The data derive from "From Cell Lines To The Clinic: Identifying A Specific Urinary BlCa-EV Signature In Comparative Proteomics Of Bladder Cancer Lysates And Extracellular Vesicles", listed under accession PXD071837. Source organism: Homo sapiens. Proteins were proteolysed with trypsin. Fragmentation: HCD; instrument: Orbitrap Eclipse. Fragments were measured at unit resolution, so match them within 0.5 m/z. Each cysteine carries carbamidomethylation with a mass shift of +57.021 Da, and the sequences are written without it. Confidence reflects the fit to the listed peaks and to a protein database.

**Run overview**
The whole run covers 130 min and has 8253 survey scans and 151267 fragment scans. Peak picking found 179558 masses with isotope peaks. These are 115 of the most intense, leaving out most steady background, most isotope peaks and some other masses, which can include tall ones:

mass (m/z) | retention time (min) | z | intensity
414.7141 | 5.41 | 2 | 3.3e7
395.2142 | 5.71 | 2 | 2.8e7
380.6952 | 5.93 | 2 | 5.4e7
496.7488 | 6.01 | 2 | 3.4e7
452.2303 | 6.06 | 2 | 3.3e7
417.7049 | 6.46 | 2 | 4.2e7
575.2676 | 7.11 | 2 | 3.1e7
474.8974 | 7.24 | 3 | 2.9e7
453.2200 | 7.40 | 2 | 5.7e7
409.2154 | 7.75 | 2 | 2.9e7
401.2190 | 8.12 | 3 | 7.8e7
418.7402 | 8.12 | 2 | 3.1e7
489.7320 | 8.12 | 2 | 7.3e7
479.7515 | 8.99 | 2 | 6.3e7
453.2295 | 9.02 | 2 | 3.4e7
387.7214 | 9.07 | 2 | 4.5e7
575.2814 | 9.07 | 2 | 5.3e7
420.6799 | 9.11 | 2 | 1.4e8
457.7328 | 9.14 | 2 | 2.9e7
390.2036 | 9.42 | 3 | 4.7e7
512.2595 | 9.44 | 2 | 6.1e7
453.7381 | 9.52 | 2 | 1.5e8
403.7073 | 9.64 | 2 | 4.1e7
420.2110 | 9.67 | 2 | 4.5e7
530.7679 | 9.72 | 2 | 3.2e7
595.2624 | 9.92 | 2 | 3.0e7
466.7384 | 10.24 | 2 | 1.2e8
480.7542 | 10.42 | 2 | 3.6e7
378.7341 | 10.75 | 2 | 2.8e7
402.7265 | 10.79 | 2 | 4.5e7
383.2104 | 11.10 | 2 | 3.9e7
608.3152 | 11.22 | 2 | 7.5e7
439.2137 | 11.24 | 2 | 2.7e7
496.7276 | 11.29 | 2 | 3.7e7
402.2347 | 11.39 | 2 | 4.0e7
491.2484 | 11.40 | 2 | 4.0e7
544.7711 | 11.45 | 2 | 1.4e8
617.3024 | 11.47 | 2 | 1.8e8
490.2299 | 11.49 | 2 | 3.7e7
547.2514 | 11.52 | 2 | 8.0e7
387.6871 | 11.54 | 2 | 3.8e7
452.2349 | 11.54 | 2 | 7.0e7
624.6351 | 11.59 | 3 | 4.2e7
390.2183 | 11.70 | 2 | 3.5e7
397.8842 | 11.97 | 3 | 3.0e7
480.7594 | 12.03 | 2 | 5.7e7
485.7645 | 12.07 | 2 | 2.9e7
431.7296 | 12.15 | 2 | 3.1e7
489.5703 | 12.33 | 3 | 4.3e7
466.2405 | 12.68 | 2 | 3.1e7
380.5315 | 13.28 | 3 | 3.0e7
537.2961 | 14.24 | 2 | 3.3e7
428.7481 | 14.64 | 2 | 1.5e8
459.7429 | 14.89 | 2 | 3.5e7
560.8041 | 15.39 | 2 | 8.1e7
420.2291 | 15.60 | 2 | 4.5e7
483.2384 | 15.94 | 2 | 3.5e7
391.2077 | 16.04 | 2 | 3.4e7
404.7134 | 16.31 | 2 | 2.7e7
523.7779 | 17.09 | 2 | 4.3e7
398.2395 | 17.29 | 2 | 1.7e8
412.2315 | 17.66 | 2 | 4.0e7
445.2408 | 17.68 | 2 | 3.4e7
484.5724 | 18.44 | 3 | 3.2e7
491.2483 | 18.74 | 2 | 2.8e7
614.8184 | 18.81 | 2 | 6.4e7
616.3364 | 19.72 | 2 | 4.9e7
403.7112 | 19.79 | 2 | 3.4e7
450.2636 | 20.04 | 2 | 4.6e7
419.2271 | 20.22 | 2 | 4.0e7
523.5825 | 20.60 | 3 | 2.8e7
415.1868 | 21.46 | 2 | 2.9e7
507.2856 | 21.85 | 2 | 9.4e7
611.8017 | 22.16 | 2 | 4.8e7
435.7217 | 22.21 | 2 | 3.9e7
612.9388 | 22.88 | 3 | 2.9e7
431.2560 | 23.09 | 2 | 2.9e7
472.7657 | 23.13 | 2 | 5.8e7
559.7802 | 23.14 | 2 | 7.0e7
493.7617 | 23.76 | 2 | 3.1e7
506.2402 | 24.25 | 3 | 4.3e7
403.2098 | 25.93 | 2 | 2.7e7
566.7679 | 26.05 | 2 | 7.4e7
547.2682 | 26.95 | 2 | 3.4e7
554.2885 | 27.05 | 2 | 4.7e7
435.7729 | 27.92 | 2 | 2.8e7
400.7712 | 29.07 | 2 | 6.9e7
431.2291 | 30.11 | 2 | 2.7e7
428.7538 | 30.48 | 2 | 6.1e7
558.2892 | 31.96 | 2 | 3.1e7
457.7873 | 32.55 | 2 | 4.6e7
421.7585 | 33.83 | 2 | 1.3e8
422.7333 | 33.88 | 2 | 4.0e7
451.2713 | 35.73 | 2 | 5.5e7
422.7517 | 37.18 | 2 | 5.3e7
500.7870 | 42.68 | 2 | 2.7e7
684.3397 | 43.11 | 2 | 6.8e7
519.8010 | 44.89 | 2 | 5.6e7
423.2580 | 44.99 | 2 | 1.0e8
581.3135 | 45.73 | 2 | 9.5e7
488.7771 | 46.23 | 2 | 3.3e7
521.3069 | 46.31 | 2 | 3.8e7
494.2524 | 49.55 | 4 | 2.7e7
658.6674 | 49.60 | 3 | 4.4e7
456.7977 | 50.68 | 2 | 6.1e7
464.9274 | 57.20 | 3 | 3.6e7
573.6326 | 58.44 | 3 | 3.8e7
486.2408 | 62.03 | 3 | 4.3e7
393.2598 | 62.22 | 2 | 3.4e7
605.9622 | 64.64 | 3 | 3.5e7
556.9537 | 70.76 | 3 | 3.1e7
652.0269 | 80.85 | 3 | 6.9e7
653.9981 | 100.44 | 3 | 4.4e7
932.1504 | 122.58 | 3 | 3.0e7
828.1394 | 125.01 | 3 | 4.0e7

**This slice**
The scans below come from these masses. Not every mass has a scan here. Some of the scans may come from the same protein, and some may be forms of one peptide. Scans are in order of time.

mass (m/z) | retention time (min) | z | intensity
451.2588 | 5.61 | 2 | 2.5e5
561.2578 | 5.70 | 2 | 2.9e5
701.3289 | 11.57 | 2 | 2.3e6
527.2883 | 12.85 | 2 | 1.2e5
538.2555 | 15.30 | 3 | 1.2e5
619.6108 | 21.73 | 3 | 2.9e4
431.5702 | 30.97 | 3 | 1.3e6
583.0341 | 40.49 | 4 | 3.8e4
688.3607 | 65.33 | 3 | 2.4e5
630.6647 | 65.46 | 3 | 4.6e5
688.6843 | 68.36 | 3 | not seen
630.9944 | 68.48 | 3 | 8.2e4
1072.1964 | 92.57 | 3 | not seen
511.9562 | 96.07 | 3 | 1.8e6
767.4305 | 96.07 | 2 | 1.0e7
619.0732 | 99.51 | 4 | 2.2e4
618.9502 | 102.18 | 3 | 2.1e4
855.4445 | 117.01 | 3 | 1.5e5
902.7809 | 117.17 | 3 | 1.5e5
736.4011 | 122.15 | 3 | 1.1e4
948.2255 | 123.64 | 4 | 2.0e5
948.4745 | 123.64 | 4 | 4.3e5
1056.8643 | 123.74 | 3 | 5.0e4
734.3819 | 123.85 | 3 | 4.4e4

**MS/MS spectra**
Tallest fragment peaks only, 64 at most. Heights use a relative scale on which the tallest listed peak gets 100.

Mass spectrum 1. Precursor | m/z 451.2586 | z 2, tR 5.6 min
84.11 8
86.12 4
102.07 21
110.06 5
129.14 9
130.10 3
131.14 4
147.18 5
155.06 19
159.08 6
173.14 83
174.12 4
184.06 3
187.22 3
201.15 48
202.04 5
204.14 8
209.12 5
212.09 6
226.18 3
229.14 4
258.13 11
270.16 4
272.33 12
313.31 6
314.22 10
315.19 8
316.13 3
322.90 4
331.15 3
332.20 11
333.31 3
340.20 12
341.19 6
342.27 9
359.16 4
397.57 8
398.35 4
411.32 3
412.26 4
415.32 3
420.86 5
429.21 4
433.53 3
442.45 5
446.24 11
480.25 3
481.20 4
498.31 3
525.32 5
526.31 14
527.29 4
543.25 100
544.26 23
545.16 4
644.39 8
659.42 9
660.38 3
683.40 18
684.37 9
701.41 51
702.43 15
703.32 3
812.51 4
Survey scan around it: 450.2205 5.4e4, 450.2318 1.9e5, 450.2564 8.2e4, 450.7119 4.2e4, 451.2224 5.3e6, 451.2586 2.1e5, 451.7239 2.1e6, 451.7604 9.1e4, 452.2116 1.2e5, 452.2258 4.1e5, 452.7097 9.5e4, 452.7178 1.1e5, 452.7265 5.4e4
Peptide call: VTGGPGTKGK (probable)
Fragment matches: 173.14: a2 | 701.41: y8 | 201.15: b2 | 683.40: y8-H2O | 702.43: y8 iso1 | 332.20: y3 | 258.13: b3 | 314.22: y3-H2O | 342.27: y8-H2O^2+ | 129.14: y1-H2O | 644.39: y7 | 204.14: y2 | 147.18: y1 | 412.26: b5 | 415.32: y4-H2O | 187.22: y2-NH3

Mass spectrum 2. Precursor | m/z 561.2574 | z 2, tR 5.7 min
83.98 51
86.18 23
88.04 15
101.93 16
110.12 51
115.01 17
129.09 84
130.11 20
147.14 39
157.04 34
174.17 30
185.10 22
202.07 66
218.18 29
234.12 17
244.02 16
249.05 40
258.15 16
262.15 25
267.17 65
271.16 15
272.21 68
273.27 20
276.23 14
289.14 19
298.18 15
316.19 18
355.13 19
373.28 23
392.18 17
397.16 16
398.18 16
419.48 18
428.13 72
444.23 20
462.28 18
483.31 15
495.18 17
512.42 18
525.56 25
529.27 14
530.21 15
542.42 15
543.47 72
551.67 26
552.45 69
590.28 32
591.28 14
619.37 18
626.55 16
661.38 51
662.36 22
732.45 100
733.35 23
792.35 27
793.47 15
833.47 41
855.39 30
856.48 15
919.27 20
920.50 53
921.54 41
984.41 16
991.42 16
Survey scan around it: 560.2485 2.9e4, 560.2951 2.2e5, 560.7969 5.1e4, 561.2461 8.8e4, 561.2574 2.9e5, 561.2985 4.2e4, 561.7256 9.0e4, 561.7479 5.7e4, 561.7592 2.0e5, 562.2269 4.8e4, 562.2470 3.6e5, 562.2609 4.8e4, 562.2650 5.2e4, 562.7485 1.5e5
Peptide call: SNSTAAQEDAK (confident)
Fragment matches: 732.45: y7 | 129.09: y1-H2O | 552.45: precursor-H2O^2+ | 272.21: b3-NH3 | 202.07: b2 | 920.50: y9 | 661.38: y6 | 833.47: y8 | 147.14: y1 | 590.28: y5 | 174.17: a2 | 218.18: y2 | 733.35: y7 iso1 | 185.10: b2-NH3 | 662.36: y6 iso1 | 444.23: b5-NH3 or y4-H2O | 289.14: b3 | 316.19: y3-NH3 | 462.28: y4 | 271.16: b3-H2O | 591.28: y5 iso1

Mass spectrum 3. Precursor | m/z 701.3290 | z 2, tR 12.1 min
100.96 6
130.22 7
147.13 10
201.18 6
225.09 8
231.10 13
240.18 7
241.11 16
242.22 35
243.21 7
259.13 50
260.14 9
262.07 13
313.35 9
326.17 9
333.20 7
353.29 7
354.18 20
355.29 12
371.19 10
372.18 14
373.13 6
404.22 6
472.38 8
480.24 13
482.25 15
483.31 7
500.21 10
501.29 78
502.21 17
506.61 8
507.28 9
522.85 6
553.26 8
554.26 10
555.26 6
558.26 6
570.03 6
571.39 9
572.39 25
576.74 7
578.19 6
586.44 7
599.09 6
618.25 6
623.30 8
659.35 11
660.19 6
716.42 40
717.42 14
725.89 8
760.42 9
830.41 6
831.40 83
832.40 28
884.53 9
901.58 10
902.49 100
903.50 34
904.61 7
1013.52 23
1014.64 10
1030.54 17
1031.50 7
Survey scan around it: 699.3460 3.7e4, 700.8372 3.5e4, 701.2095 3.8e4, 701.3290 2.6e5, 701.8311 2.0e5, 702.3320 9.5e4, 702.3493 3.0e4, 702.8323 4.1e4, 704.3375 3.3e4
Peptide call: EELQAN[+0.9840]GSAPAADK (confident)
Fragment matches: 902.49: y10 | 831.40: y9 | 501.29: y5 | 259.13: b2 | 716.42: y8 | 903.50: y10 iso1 | 832.40: y9 iso1 | 572.39: y6 | 1013.52: y11-NH3 | 354.18: b3-H2O | 502.21: y5 iso1 | 1030.54: y11 | 241.11: b2-H2O | 482.25: b4-H2O | 372.18: b3 | 717.42: y8 iso1 | 231.10: a2 | 262.07: y2 | 659.35: y7 | 554.26: b5-NH3 | 1014.64: y11-NH3 iso1 | 147.13: y1 | 500.21: b4 | 571.39: b5 | 884.53: y10-H2O or b9-NH3 | 553.26: b5-H2O | 1031.50: y11 iso1 | 130.22: y1-NH3 | 333.20: y3 | 404.22: y4 | 660.19: y7 iso1 | 830.41: b8

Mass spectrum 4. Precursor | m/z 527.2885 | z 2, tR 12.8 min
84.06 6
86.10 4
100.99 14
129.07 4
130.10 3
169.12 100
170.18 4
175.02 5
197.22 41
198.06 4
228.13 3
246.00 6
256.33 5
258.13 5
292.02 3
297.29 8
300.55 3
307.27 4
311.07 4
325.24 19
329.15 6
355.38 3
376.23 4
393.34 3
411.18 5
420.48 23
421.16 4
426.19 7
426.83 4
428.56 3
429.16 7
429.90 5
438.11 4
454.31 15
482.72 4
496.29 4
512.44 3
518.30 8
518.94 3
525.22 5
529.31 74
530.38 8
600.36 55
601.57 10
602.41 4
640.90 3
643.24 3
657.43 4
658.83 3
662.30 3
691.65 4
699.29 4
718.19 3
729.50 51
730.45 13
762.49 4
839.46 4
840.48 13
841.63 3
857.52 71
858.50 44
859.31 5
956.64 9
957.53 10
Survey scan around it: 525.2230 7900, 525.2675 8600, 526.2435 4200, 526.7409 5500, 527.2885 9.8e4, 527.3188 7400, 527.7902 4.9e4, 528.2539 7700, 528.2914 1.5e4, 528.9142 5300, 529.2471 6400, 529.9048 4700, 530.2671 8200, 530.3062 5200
Peptide call: PVQEAPSVAR (confident)
Fragment matches: 169.12: a2 | 529.31: y5 | 857.52: y8 | 600.36: y6 | 729.50: y7 | 858.50: y8 iso1 | 197.22: b2 | 420.48: y8-H2O^2+ | 325.24: b3 | 454.31: b4 | 730.45: y7 iso1 | 840.48: y8-NH3 | 956.64: y9 | 297.29: a3 | 518.30: precursor-H2O^2+ | 530.38: y5 iso1 | 839.46: y8-H2O | 307.27: b3-H2O | 512.44: y5-NH3 | 841.63: y8-NH3 iso1

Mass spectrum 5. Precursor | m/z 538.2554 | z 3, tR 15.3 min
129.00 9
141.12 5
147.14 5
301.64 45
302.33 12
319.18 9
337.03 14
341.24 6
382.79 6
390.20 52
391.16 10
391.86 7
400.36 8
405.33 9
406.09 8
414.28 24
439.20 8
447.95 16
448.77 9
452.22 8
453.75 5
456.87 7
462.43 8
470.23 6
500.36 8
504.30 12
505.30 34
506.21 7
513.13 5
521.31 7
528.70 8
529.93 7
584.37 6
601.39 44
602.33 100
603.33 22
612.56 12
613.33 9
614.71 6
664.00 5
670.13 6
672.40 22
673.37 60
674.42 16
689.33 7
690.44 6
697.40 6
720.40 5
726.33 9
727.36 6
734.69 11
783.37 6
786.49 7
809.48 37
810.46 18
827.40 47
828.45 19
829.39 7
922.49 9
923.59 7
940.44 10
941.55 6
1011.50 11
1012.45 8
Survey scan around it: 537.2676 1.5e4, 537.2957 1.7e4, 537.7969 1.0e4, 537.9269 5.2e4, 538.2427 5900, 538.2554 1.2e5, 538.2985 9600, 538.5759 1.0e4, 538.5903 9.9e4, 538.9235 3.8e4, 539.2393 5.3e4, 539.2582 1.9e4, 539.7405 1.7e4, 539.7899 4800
Peptide call: SNIHCNTIAPN[+0.9840]AGSR (confident)
Fragment matches: 602.33: y6 | 673.37: y7 | 390.20: y4 | 827.40: b7 | 301.64: y6^2+ | 505.30: y5 | 414.28: b7^2+ | 603.33: y6 iso1 | 828.45: b7 iso1 | 674.42: y7 iso1 | 337.03: y7^2+ | 612.56: b11^2+ | 1011.50: b9 | 391.16: y4 iso1 | 940.44: b8 | 405.33: b7-H2O^2+ | 726.33: b6 | 922.49: b8-H2O | 319.18: y3 | 452.22: b4 | 1012.45: b9 iso1 | 786.49: y8 | 697.40: y13-H2O^2+ | 941.55: b8 iso1

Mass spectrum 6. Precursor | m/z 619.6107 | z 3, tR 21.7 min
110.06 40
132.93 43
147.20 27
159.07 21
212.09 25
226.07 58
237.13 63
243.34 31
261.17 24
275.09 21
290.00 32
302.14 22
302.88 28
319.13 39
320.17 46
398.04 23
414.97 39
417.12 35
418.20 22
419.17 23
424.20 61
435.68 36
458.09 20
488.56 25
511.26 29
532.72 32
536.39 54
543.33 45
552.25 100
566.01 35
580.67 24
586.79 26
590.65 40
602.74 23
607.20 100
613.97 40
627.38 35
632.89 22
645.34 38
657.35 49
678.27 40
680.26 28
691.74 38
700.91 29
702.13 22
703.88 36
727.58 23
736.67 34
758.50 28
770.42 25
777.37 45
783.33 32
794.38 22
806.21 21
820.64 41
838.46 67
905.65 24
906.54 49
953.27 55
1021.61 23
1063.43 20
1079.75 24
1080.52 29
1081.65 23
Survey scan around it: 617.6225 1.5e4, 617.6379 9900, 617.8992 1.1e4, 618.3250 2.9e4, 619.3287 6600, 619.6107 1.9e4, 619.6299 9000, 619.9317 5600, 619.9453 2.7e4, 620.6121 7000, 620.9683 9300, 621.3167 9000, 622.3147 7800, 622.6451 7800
Peptide call: VHWEPQQNCAATQCK (confident)
Fragment matches: 552.25: b4 | 607.20: y5 | 838.46: y7 | 237.13: b2 | 536.39: y4 | 777.37: b6 | 678.27: y6 | 613.97: precursor-H2O^3+ | 590.65: b9^2+ | 110.06: immonium H | 417.12: y3-H2O | 1080.52: y9 | 147.20: y1 | 586.79: y14^3+ | 212.09: b3^2+ | 1081.65: y9 iso1 | 159.07: immonium W | 1063.43: y9-NH3

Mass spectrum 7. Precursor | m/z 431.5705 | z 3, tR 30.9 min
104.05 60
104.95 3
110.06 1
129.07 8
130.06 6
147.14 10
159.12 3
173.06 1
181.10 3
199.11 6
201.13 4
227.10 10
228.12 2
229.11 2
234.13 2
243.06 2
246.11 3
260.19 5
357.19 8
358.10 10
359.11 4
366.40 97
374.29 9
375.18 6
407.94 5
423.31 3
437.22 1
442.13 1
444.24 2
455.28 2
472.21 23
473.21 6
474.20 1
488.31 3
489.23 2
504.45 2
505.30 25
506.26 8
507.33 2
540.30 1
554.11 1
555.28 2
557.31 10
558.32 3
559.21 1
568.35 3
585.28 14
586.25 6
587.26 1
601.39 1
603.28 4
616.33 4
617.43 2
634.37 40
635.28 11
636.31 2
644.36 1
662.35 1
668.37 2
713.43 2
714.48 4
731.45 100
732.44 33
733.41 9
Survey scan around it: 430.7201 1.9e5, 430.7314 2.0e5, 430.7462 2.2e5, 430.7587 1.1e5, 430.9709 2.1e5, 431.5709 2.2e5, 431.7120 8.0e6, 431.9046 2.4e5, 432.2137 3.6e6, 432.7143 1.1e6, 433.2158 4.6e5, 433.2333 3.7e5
Peptide call: ATLPHPGGSTNLK (likely) or ELQRYTQNLK (unlikely)
The evidence is split between these peptides.
Fragment matches (first sequence): 731.45: b8 | 366.40: b8^2+ | 732.44: b8 iso1 | 147.14: y1 | 374.29: y3 | 260.19: y2 | 713.43: b8-H2O

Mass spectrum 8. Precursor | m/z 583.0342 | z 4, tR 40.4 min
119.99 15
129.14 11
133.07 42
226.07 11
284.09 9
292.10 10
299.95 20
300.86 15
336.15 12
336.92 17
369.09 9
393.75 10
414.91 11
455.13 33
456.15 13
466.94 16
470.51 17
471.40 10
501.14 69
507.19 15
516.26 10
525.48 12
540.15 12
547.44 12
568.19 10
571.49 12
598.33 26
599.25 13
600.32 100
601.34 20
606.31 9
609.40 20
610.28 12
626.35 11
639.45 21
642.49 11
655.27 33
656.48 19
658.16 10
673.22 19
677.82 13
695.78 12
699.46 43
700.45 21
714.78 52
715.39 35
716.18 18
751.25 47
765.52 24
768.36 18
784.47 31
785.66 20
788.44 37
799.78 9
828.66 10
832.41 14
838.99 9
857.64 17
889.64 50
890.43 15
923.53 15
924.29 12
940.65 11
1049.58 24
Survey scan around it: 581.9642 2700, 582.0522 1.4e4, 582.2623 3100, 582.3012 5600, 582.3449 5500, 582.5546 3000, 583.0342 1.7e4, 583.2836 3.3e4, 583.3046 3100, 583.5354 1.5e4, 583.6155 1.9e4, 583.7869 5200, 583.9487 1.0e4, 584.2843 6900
Peptide call: EPMDLKPEPHSQGVEGPPQEK (confident)
Fragment matches: 501.14: y4 | 455.13: b4-H2O | 655.27: y6 | 784.47: y7 | 598.33: y5 | 299.95: y5^2+ | 785.66: y7 iso1 | 857.64: b16-H2O^2+ | 507.19: y14^3+ | 923.53: y9-NH3 or b8-NH3 | 456.15: b4-H2O iso1 | 599.25: y5 iso1 | 940.65: y9 or b8 | 129.14: y1-H2O | 568.19: b5-H2O | 658.16: y18^3+

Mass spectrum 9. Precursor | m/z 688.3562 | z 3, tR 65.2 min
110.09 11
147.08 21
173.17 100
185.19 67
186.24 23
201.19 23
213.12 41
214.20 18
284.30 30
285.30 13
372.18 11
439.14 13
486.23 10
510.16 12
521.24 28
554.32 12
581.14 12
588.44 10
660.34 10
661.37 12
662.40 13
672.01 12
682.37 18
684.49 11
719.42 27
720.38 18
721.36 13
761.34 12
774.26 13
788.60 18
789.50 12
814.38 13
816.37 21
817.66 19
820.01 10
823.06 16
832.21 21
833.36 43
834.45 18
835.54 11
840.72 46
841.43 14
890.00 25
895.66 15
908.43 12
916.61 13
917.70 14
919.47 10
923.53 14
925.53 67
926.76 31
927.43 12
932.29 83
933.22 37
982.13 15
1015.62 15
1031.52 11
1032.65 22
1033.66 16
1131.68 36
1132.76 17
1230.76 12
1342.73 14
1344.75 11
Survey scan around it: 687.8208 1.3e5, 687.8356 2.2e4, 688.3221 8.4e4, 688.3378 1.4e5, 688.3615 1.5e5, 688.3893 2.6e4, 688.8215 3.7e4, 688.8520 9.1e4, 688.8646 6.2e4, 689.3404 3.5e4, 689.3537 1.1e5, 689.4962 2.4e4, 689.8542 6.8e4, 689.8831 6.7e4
Peptide call: SLGNVIHPDVVVNGGQDQSK (confident)
Fragment matches: 173.17: a2 | 932.29: y18^2+ or y9 | 833.36: y8 | 1131.68: b11 | 719.42: y7 | 201.19: b2 | 1032.65: b10 | 816.37: y8-NH3 | 147.08: y1 | 834.45: y8 iso1 | 1132.76: b11 iso1 | 1033.66: b10 iso1 | 1342.73: y13 | 662.40: y6 | 1230.76: b12 | 672.01: y13^2+ | 110.09: immonium H | 372.18: b4 | 1344.75: b13 | 1031.52: y10

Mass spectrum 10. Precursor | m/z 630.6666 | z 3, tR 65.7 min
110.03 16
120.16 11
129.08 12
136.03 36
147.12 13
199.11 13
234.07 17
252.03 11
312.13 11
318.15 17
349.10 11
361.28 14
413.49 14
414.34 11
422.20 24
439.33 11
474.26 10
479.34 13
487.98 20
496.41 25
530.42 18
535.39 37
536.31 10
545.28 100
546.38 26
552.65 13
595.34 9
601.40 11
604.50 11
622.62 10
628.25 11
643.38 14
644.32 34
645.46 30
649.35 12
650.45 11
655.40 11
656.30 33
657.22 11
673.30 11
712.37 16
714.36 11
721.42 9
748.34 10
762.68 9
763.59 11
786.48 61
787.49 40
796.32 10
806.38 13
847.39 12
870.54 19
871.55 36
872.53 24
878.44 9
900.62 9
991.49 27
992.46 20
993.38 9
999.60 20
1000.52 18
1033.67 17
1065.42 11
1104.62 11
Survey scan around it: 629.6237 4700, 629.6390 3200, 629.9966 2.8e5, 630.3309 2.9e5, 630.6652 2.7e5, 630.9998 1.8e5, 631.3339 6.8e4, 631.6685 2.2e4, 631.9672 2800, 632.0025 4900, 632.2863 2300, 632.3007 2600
Peptide call: HNLGINNNNILQPVDSK (confident)
Fragment matches: 545.28: y5 | 786.48: y7 | 787.49: y7 iso1 | 535.39: b5 | 656.30: y6-NH3 | 991.49: b9 | 546.38: y5 iso1 | 496.41: b9^2+ | 422.20: b4 | 992.46: b9 iso1 | 234.07: y2 or b2-H2O | 110.03: immonium H | 147.12: y1 | 649.35: b6 | 129.08: y1-H2O | 1104.62: b10 | 763.59: y14^2+ | 673.30: y6 or b12^2+ | 657.22: y6-NH3 iso1 | 252.03: b2 | 349.10: y3 | 439.33: b8^2+ | 536.31: b5 iso1

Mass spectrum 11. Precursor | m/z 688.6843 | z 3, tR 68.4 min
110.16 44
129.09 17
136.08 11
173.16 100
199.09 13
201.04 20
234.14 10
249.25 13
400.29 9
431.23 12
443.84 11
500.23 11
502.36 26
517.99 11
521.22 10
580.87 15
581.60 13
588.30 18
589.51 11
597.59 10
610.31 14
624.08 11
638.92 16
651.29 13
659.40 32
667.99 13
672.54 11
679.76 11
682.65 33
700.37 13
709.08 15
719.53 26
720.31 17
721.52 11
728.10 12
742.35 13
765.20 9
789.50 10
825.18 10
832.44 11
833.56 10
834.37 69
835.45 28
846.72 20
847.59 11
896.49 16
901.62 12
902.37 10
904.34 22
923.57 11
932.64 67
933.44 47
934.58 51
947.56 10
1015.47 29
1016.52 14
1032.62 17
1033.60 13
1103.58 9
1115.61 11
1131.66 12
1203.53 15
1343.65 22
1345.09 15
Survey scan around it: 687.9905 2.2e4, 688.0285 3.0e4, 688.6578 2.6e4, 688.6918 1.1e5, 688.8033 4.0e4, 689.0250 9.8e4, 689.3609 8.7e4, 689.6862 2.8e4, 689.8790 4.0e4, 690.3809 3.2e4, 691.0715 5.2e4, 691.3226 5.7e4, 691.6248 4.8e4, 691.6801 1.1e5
Peptide call: SLGNVIHPDVVVN[+0.9840]GGQDQSK (probable) or SLGNVIHPDVVVNGGQDQ[+0.9840]SK (unlikely)
Same sequence; the site is what is uncertain.
Fragment matches (first sequence): 173.16: a2 | 834.37: y8 | 932.64: y18^2+ | 110.16: immonium H | 682.65: precursor-H2O^3+ | 835.45: y8 iso1 | 719.53: y7 | 1343.65: y13 | 904.34: y17^2+ | 201.04: b2 | 588.30: y5-NH3 | 1032.62: b10 or y10 | 129.09: y1-H2O | 1131.66: b11 or y11 | 672.54: y13^2+ | 624.08: y12^2+ | 234.14: y2

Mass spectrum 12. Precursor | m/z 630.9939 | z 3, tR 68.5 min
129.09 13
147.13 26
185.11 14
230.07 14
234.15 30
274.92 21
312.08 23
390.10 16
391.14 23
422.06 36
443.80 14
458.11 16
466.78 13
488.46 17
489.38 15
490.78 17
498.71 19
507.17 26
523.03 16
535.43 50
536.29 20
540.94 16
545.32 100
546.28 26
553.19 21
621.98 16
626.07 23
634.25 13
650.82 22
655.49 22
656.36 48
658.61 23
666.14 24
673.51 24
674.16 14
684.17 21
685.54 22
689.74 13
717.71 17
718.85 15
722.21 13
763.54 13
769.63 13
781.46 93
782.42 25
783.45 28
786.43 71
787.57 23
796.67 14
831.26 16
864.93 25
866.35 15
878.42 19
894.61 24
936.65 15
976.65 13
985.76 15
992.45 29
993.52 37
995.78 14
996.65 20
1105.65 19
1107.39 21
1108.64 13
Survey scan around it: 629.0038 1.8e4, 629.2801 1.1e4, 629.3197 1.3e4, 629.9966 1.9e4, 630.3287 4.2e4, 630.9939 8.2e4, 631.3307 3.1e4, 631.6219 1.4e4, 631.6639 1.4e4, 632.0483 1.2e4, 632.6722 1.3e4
Against scan 10, this peptide measures about 0.98 Da heavier. Shared peaks include that scan's b4, b5, y1, y5 and y7.
Peptide call: HNLGINNN[+0.9840]NILQPVDSK (likely) or HNLGIN[+0.9840]NNNILQPVDSK (unlikely) or HNLGINN[+0.9840]NNILQPVDSK (unlikely) or HN[+0.9840]LGINNNNILQPVDSK (unlikely)
Same sequence; the site is what is uncertain.
Fragment matches (first sequence): 545.32: y5 | 786.43: y7 | 535.43: b5 | 656.36: y6-NH3 | 422.06: b4 | 234.15: y2 | 992.45: b9 | 147.13: y1 | 546.28: y5 iso1 | 673.51: y6 | 787.57: y7 iso1 | 553.19: b10^2+ | 536.29: b5 iso1 | 878.42: b8 | 1105.65: b10 | 621.98: y11^2+ | 674.16: b12^2+ | 129.09: y1-H2O

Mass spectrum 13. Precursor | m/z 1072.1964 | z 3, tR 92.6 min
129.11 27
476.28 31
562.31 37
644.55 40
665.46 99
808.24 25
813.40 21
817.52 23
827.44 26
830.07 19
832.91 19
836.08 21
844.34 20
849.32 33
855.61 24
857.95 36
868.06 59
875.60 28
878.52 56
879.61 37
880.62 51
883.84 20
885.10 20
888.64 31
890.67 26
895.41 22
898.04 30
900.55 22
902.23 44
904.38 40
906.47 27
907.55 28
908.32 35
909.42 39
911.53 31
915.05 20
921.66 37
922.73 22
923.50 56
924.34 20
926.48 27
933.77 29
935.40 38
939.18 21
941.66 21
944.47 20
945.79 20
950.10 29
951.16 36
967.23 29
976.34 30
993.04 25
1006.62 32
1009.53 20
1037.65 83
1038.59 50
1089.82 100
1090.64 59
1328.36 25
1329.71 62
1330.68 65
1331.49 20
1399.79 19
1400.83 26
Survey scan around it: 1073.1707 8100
Peptide call: AGPPAPAPPAPIPPPAPSQSSPPEQPQSMEMR (probable)
Fragment matches: 1089.82: y20^2+ | 1037.65: b12 | 1329.71: y11 | 878.52: y7 | 1038.59: b12 iso1 | 562.31: b7 | 879.61: y7 iso1 | 908.32: y16^2+ | 1006.62: y8 | 129.11: b2 | 827.44: b10 | 1399.79: b16

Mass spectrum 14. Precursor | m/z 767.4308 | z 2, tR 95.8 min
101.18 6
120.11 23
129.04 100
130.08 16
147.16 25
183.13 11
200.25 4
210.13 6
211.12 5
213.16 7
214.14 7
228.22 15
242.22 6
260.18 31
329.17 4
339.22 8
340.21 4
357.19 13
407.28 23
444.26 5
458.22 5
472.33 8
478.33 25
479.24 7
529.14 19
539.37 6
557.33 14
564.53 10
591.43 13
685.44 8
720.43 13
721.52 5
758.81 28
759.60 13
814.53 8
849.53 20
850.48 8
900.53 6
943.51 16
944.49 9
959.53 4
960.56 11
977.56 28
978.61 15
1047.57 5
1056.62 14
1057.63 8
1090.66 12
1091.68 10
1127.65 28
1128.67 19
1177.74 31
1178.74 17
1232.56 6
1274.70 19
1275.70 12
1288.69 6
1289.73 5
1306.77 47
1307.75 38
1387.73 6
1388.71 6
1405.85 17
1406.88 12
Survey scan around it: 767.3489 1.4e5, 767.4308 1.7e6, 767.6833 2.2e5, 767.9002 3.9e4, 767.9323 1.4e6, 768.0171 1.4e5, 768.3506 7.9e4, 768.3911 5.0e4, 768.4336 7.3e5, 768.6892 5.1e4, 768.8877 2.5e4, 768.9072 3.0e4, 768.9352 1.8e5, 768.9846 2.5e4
Peptide call: KVESLQEEIAFLK (confident)
Fragment matches: 129.04: y1-H2O | 1306.77: y11 | 1307.75: y11 iso1 | 1177.74: y10 | 260.18: y2 | 758.81: precursor-H2O^2+ | 1127.65: b10 | 977.56: y8 | 147.16: y1 | 478.33: y4 | 407.28: y3 | 120.11: immonium F | 849.53: y7 | 1128.67: b10 iso1 | 1274.70: b11 | 1178.74: y10 iso1 | 1405.85: y12 | 943.51: b8 | 228.22: b2 | 978.61: y8 iso1 | 557.33: b5 | 1056.62: b9 | 591.43: y5 | 357.19: b3 | 720.43: y6 | 1090.66: y9 | 1275.70: b11 iso1 | 1406.88: y12 iso1 | 960.56: y8-NH3 | 1091.68: y9 iso1 | 564.53: b10^2+ | 944.49: b8 iso1 | 472.33: b8^2+ | 339.22: b3-H2O | 814.53: b7 | 850.48: y7 iso1 | 1057.63: b9 iso1 | 685.44: b6 | 479.24: y4 iso1 | 1388.71: y12-NH3 | 242.22: y2-H2O | 101.18: a1 | 1288.69: y11-H2O | 539.37: b5-H2O | 210.13: b2-H2O | 721.52: y6 iso1 | 444.26: b4 | 959.53: y8-H2O | 200.25: a2 | 329.17: a3

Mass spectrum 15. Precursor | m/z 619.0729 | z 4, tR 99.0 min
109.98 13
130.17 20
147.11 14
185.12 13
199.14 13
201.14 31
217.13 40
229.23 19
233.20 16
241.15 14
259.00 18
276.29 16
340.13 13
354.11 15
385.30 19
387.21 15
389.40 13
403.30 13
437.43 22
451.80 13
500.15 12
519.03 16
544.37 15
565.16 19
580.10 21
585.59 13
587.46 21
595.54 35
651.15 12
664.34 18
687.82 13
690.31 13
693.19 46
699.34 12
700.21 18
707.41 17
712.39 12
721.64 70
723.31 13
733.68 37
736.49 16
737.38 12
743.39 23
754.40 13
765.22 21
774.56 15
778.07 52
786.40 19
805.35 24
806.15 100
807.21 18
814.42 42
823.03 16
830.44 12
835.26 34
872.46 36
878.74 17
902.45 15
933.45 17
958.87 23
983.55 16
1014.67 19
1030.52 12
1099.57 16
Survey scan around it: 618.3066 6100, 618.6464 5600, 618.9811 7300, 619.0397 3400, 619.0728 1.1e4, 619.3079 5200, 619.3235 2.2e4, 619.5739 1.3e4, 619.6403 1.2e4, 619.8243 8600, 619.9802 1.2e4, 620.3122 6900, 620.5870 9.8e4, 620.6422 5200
Peptide call: AGHDQVVVLLHDVRDVSVEEEK (confident)
Fragment matches: 721.64: y12^2+ | 778.07: y13^2+ | 733.68: b20^3+ | 595.54: y10^2+ | 1014.67: b10-H2O | 707.41: b7 | 933.45: y16^2+ | 276.29: y2 | 1099.57: b20^2+ | 902.45: b9-NH3 | 387.21: y3-H2O | 354.11: b7^2+ | 147.11: y1 | 109.98: immonium H | 585.59: b11^2+ or b16^3+

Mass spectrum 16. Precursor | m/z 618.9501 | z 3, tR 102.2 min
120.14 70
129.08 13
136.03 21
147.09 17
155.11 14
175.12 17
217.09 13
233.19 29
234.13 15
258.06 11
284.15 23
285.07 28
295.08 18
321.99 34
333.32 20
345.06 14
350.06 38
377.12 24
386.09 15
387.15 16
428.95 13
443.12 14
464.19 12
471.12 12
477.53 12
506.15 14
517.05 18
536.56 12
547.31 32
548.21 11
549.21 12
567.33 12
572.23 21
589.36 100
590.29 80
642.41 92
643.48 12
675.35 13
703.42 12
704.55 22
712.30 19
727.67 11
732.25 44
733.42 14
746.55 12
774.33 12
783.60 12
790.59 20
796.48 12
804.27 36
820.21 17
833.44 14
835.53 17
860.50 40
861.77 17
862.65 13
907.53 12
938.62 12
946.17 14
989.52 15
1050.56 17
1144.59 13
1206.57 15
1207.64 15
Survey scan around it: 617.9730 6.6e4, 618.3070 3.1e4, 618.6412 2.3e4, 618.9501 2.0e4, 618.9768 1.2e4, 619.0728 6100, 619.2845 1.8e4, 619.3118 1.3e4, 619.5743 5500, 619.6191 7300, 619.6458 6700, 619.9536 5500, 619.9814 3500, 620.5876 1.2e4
Peptide call: YWFSQPGEQGQWWR (confident)
Fragment matches: 120.14: immonium F | 732.25: y5 | 860.50: y6 | 350.06: b2 | 321.99: a2 | 547.31: y3 | 572.23: y9^2+ | 136.03: immonium Y | 712.30: b5 | 175.12: y1 | 989.52: y7 | 733.42: y5 iso1 | 675.35: y4 | 548.21: y3 iso1

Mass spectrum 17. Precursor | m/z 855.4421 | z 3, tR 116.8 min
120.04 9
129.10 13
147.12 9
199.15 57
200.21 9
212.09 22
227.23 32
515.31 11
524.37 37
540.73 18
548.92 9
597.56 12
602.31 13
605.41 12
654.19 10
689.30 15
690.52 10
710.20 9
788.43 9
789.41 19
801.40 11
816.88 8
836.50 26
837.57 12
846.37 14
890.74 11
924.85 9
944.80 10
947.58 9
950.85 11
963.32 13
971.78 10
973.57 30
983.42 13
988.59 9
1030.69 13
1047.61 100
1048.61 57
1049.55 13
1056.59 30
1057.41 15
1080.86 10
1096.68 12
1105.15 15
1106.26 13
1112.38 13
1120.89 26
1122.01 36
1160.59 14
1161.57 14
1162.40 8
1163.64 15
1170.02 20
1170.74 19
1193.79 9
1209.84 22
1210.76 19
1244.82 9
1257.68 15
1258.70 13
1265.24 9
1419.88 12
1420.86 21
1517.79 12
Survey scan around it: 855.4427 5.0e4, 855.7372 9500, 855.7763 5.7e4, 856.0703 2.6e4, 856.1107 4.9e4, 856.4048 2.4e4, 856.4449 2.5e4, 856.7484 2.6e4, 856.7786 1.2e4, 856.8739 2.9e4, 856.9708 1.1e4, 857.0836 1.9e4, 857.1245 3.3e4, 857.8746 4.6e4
Peptide call: LLEGEESRIS[+79.9663]LPLPNFSSLNLR (possible) or LLEGEES[+79.9663]RISLPLPNFSSLNLR (possible)
Same sequence; the site is what is uncertain.
Fragment matches (first sequence): 1047.61: y9 | 199.15: a2 | 1048.61: y9 iso1 | 524.37: y9^2+ or b5-H2O | 227.23: b2 | 836.50: y7 | 1120.89: y20-H3PO4^2+ | 1170.02: y20^2+ | 1105.15: y19^2+ | 1257.68: y11 | 689.30: y6 | 1160.59: y10 | 963.32: y17-H3PO4^2+ | 602.31: y5 | 1258.70: y11 iso1 | 1419.88: b13-H3PO4 | 1517.79: b13 | 605.41: b11-H3PO4^2+ | 837.57: y7 iso1 | 515.31: y4 | 654.19: b11^2+ or b12-H3PO4^2+ | 548.92: b10-H3PO4^2+ | 120.04: immonium F | 947.58: y16^2+

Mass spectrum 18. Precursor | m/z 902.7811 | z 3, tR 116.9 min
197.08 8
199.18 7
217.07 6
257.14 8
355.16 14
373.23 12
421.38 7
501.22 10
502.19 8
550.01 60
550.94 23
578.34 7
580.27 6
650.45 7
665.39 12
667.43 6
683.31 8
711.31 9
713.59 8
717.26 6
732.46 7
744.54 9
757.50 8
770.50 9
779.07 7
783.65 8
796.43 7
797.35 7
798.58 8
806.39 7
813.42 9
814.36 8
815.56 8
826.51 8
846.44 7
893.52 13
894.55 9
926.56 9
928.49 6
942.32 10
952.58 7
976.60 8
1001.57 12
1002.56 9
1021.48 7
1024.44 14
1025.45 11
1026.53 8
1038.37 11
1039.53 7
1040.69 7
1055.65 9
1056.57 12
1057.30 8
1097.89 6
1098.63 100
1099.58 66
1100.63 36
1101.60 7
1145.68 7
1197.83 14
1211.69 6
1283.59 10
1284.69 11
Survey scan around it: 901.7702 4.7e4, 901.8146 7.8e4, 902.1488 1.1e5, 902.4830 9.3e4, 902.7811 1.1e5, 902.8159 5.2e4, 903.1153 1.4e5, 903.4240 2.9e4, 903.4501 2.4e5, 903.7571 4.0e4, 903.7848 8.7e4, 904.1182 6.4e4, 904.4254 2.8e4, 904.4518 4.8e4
Peptide call: ENEFYMQLLQQALPPEQQMLQK (probable)
Fragment matches: 1098.63: y9 | 1099.58: y9 iso1 | 550.01: y9^2+ | 355.16: b3-H2O | 373.23: b3 | 665.39: b5-H2O | 1001.57: y8 | 942.32: b7 | 501.22: y8^2+ or y4-H2O | 1055.65: b8 | 257.14: y2-H2O | 826.51: y14^2+ | 683.31: b5 | 757.50: y6-H2O | 1211.69: y10

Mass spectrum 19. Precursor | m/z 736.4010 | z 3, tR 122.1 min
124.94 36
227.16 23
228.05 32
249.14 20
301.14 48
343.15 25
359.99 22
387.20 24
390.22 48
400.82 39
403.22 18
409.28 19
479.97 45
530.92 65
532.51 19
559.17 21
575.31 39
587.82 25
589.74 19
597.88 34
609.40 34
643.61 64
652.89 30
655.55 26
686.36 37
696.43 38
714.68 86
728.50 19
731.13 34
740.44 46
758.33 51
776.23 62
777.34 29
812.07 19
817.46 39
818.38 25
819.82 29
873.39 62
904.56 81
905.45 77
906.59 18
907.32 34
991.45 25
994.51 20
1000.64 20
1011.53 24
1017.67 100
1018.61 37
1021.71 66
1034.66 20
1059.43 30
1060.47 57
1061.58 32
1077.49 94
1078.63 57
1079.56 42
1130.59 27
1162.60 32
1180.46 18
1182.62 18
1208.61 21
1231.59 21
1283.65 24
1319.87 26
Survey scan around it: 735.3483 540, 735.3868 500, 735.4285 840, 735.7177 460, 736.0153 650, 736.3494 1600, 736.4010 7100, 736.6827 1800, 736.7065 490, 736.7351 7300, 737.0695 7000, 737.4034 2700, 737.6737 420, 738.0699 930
Peptide call: RPFSQCLSTIISPLFAELK (probable)
Fragment matches: 1017.67: y9 | 1077.49: b9 | 904.56: y8 | 776.23: b6 | 1078.63: b9 iso1 | 758.33: b6-H2O | 817.46: y7 | 1018.61: y9 iso1 | 1059.43: b9-H2O | 777.34: b6 iso1 | 1130.59: y10 | 818.38: y7 iso1 | 1231.59: y11 | 1000.64: y9-NH3 | 409.28: y7^2+

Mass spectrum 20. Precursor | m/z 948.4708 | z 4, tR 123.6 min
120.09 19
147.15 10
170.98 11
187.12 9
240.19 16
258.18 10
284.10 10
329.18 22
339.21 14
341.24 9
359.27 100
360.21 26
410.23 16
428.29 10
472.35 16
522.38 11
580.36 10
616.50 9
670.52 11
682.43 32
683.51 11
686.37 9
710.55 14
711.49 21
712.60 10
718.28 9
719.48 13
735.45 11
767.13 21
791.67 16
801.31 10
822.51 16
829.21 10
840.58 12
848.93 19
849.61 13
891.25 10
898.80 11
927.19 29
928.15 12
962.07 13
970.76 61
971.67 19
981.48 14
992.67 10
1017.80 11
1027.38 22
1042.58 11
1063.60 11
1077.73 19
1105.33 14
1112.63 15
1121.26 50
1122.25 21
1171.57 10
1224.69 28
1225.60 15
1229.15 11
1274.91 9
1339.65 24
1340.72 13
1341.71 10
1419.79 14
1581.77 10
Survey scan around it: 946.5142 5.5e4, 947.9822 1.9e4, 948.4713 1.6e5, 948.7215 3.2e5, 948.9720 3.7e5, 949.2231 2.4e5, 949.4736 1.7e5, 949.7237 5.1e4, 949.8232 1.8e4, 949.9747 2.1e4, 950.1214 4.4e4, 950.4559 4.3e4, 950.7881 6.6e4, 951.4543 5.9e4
Peptide call: VASVASTLETTFETISTLSGVDLEN[+0.9840]GTCSHPLIPDK (probable)
Fragment matches: 359.27: y3 | 970.76: y18^2+ | 1121.26: y21^2+ | 682.43: y6 | 1224.69: y11 | 360.21: y3 iso1 | 1339.65: y12 | 1027.38: y19^2+ | 711.49: b8-H2O | 848.93: y15^2+ | 1077.73: y20^2+ | 120.09: immonium F | 240.19: b3-H2O | 472.35: y4 | 410.23: b5-H2O or y7^2+ | 791.67: y14^2+ | 1225.60: y11 iso1 | 339.21: b4-H2O | 1419.79: b14-H2O | 1340.72: y12 iso1 | 670.52: y12^2+ | 683.51: y6 iso1 | 1042.58: b11-H2O | 1581.77: y14 | 428.29: b5 | 712.60: b8-H2O iso1 | 258.18: b3 | 147.15: y1 | 341.24: y3-H2O | 616.50: b7

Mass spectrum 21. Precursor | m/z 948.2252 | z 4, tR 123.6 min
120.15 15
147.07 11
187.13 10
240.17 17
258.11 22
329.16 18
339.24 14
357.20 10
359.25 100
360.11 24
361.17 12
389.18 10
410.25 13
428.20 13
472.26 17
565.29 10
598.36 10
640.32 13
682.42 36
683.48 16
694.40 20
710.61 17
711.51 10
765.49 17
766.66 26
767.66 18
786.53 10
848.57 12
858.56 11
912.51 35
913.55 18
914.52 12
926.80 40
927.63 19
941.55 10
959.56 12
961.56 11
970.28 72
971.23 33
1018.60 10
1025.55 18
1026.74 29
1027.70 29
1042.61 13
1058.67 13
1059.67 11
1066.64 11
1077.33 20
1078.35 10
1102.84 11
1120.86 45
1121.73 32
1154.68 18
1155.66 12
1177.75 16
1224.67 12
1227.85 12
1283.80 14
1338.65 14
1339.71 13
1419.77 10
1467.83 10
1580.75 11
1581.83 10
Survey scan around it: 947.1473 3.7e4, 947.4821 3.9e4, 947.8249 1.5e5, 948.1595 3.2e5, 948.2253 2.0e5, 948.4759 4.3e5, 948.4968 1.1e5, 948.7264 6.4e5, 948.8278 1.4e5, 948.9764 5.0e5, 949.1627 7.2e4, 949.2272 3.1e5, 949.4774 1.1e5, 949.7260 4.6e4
Relative to scan 20, this peptide measures about 0.98 Da lighter. Recurring here: scan 20's y1, y3, y4, y6, y11, y15^2+, y20^2+ and y21^2+.
Peptide call: VASVASTLETTFETISTLSGVDLENGTCSHPLIPDK (confident)
Fragment matches: 359.25: y3 | 970.28: b19^2+ or y18^2+ | 1120.86: y21^2+ | 926.80: b18^2+ | 682.42: y6 | 1026.74: y19^2+ | 360.11: y3 iso1 | 258.11: b3 | 1077.33: y20^2+ | 472.26: y4 | 240.17: b3-H2O | 683.48: y6 iso1 | 120.15: immonium F | 1338.65: y12 | 339.24: b4-H2O | 428.20: b5 | 1339.71: y12 iso1 | 1042.61: b11-H2O | 410.25: b5-H2O or y7^2+ | 959.56: b10 | 1224.67: y11 | 848.57: y15^2+ | 1227.85: y23^2+ | 1580.75: y14 | 1066.64: y9 | 147.07: y1 | 858.56: b9 | 598.36: b7-H2O | 1467.83: y13 | 357.20: b4 | 1419.77: b14-H2O | 941.55: b10-H2O | 1581.83: y14 iso1

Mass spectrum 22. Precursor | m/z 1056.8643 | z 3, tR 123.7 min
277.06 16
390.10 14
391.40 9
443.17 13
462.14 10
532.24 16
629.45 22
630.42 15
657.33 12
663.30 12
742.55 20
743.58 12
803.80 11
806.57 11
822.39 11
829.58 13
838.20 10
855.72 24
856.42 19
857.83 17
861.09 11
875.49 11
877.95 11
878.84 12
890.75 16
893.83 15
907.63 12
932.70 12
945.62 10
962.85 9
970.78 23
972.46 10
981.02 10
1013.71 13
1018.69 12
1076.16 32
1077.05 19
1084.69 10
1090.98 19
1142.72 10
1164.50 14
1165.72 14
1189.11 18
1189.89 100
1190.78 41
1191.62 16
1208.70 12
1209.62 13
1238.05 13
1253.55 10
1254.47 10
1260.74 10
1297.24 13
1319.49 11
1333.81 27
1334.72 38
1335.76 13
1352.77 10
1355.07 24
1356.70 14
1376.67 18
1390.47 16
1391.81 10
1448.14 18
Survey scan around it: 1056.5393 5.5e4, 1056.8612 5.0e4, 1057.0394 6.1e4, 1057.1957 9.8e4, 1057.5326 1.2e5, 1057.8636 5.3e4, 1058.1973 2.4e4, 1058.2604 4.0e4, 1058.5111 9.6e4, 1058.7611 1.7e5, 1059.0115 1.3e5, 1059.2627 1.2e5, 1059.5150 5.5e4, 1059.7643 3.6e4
Peptide call: none found

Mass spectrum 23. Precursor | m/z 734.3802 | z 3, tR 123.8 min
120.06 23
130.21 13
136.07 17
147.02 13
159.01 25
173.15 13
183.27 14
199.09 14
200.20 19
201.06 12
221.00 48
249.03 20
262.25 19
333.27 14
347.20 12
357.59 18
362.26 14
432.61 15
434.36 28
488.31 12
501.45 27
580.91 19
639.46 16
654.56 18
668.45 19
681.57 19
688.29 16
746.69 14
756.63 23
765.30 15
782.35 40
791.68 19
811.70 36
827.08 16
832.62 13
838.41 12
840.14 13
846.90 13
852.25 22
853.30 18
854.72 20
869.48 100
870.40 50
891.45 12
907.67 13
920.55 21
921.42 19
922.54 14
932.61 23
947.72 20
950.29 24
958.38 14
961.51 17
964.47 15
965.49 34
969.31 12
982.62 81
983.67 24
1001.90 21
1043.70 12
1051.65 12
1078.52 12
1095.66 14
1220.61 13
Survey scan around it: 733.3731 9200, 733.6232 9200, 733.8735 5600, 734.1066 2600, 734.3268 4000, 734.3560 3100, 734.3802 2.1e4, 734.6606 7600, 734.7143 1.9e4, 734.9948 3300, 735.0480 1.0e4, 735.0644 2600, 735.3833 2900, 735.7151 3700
Peptide call: TFLGSSLVDWLISNSFTASR (confident)
Fragment matches: 869.48: y8 | 982.62: y9 | 870.40: y8 iso1 | 782.35: y7 | 965.49: y9-NH3 | 434.36: y4 | 983.67: y9 iso1 | 120.06: immonium F | 920.55: b9 or y17^2+ | 668.45: y6 | 262.25: y2 | 333.27: y3 | 1095.66: y10 | 362.26: b3 | 488.31: b5-H2O

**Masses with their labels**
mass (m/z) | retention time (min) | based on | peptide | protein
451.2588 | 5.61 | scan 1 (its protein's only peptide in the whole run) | VTGGPGTKGK | OLFML3 (rests on one peptide)
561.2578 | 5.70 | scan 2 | SNSTAAQEDAK | ZNF185
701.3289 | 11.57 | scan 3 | EELQAN[+0.9840]GSAPAADK | MARCKS
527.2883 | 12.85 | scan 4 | PVQEAPSVAR | STIM2
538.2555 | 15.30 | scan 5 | SNIHCNTIAPN[+0.9840]AGSR | HSD17B4
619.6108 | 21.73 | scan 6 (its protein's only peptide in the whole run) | VHWEPQQNCAATQCK | BMPER (rests on one peptide)
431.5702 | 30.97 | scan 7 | ATLPHPGGSTNLK (uncertain) | STK24, if the peptide is right
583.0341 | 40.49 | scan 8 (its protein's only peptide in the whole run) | EPMDLKPEPHSQGVEGPPQEK | RNF25 (rests on one peptide)
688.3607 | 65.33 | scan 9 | SLGNVIHPDVVVNGGQDQSK | IARS2
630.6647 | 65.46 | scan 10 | HNLGINNNNILQPVDSK | MACO1
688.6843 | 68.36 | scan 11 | SLGNVIHPDVVVN[+0.9840]GGQDQSK (site uncertain) | IARS2
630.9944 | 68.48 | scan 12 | HNLGINNN[+0.9840]NILQPVDSK (site uncertain) | MACO1
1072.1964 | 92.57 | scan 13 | AGPPAPAPPAPIPPPAPSQSSPPEQPQSMEMR | PPP1R13L
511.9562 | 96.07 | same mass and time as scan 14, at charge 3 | KVESLQEEIAFLK | VIM
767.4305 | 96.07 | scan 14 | KVESLQEEIAFLK | VIM
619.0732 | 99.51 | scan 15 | AGHDQVVVLLHDVRDVSVEEEK | CYBC1
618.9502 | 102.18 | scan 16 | YWFSQPGEQGQWWR | LMF2
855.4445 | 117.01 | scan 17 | LLEGEESRIS[+79.9663]LPLPNFSSLNLR (site uncertain) | VIM
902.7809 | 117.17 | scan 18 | ENEFYMQLLQQALPPEQQMLQK | MACO1
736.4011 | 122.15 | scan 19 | RPFSQCLSTIISPLFAELK | STK24
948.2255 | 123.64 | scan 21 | VASVASTLETTFETISTLSGVDLENGTCSHPLIPDK | IARS2
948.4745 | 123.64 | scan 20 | VASVASTLETTFETISTLSGVDLEN[+0.9840]GTCSHPLIPDK | IARS2
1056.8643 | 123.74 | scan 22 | unassigned | -
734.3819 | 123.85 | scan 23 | TFLGSSLVDWLISNSFTASR | PLEK2

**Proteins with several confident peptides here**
- Scans 9, 11, 20 and 21: 2 peptides of Isoleucine--tRNA ligase, mitochondrial (IARS2, Q9NSE4). These scans cover residues 337-372 and 668-687 of its 1012 residues.
- Scans 10, 12 and 18: 2 peptides of Macoilin (MACO1, Q8N5G2). These scans cover residues 189-210 and 266-282 of its 664 residues.
- Scans 14 and 17: 2 peptides of Vimentin (VIM, P08670). These scans cover residues 223-235 and 403-424 of its 466 residues.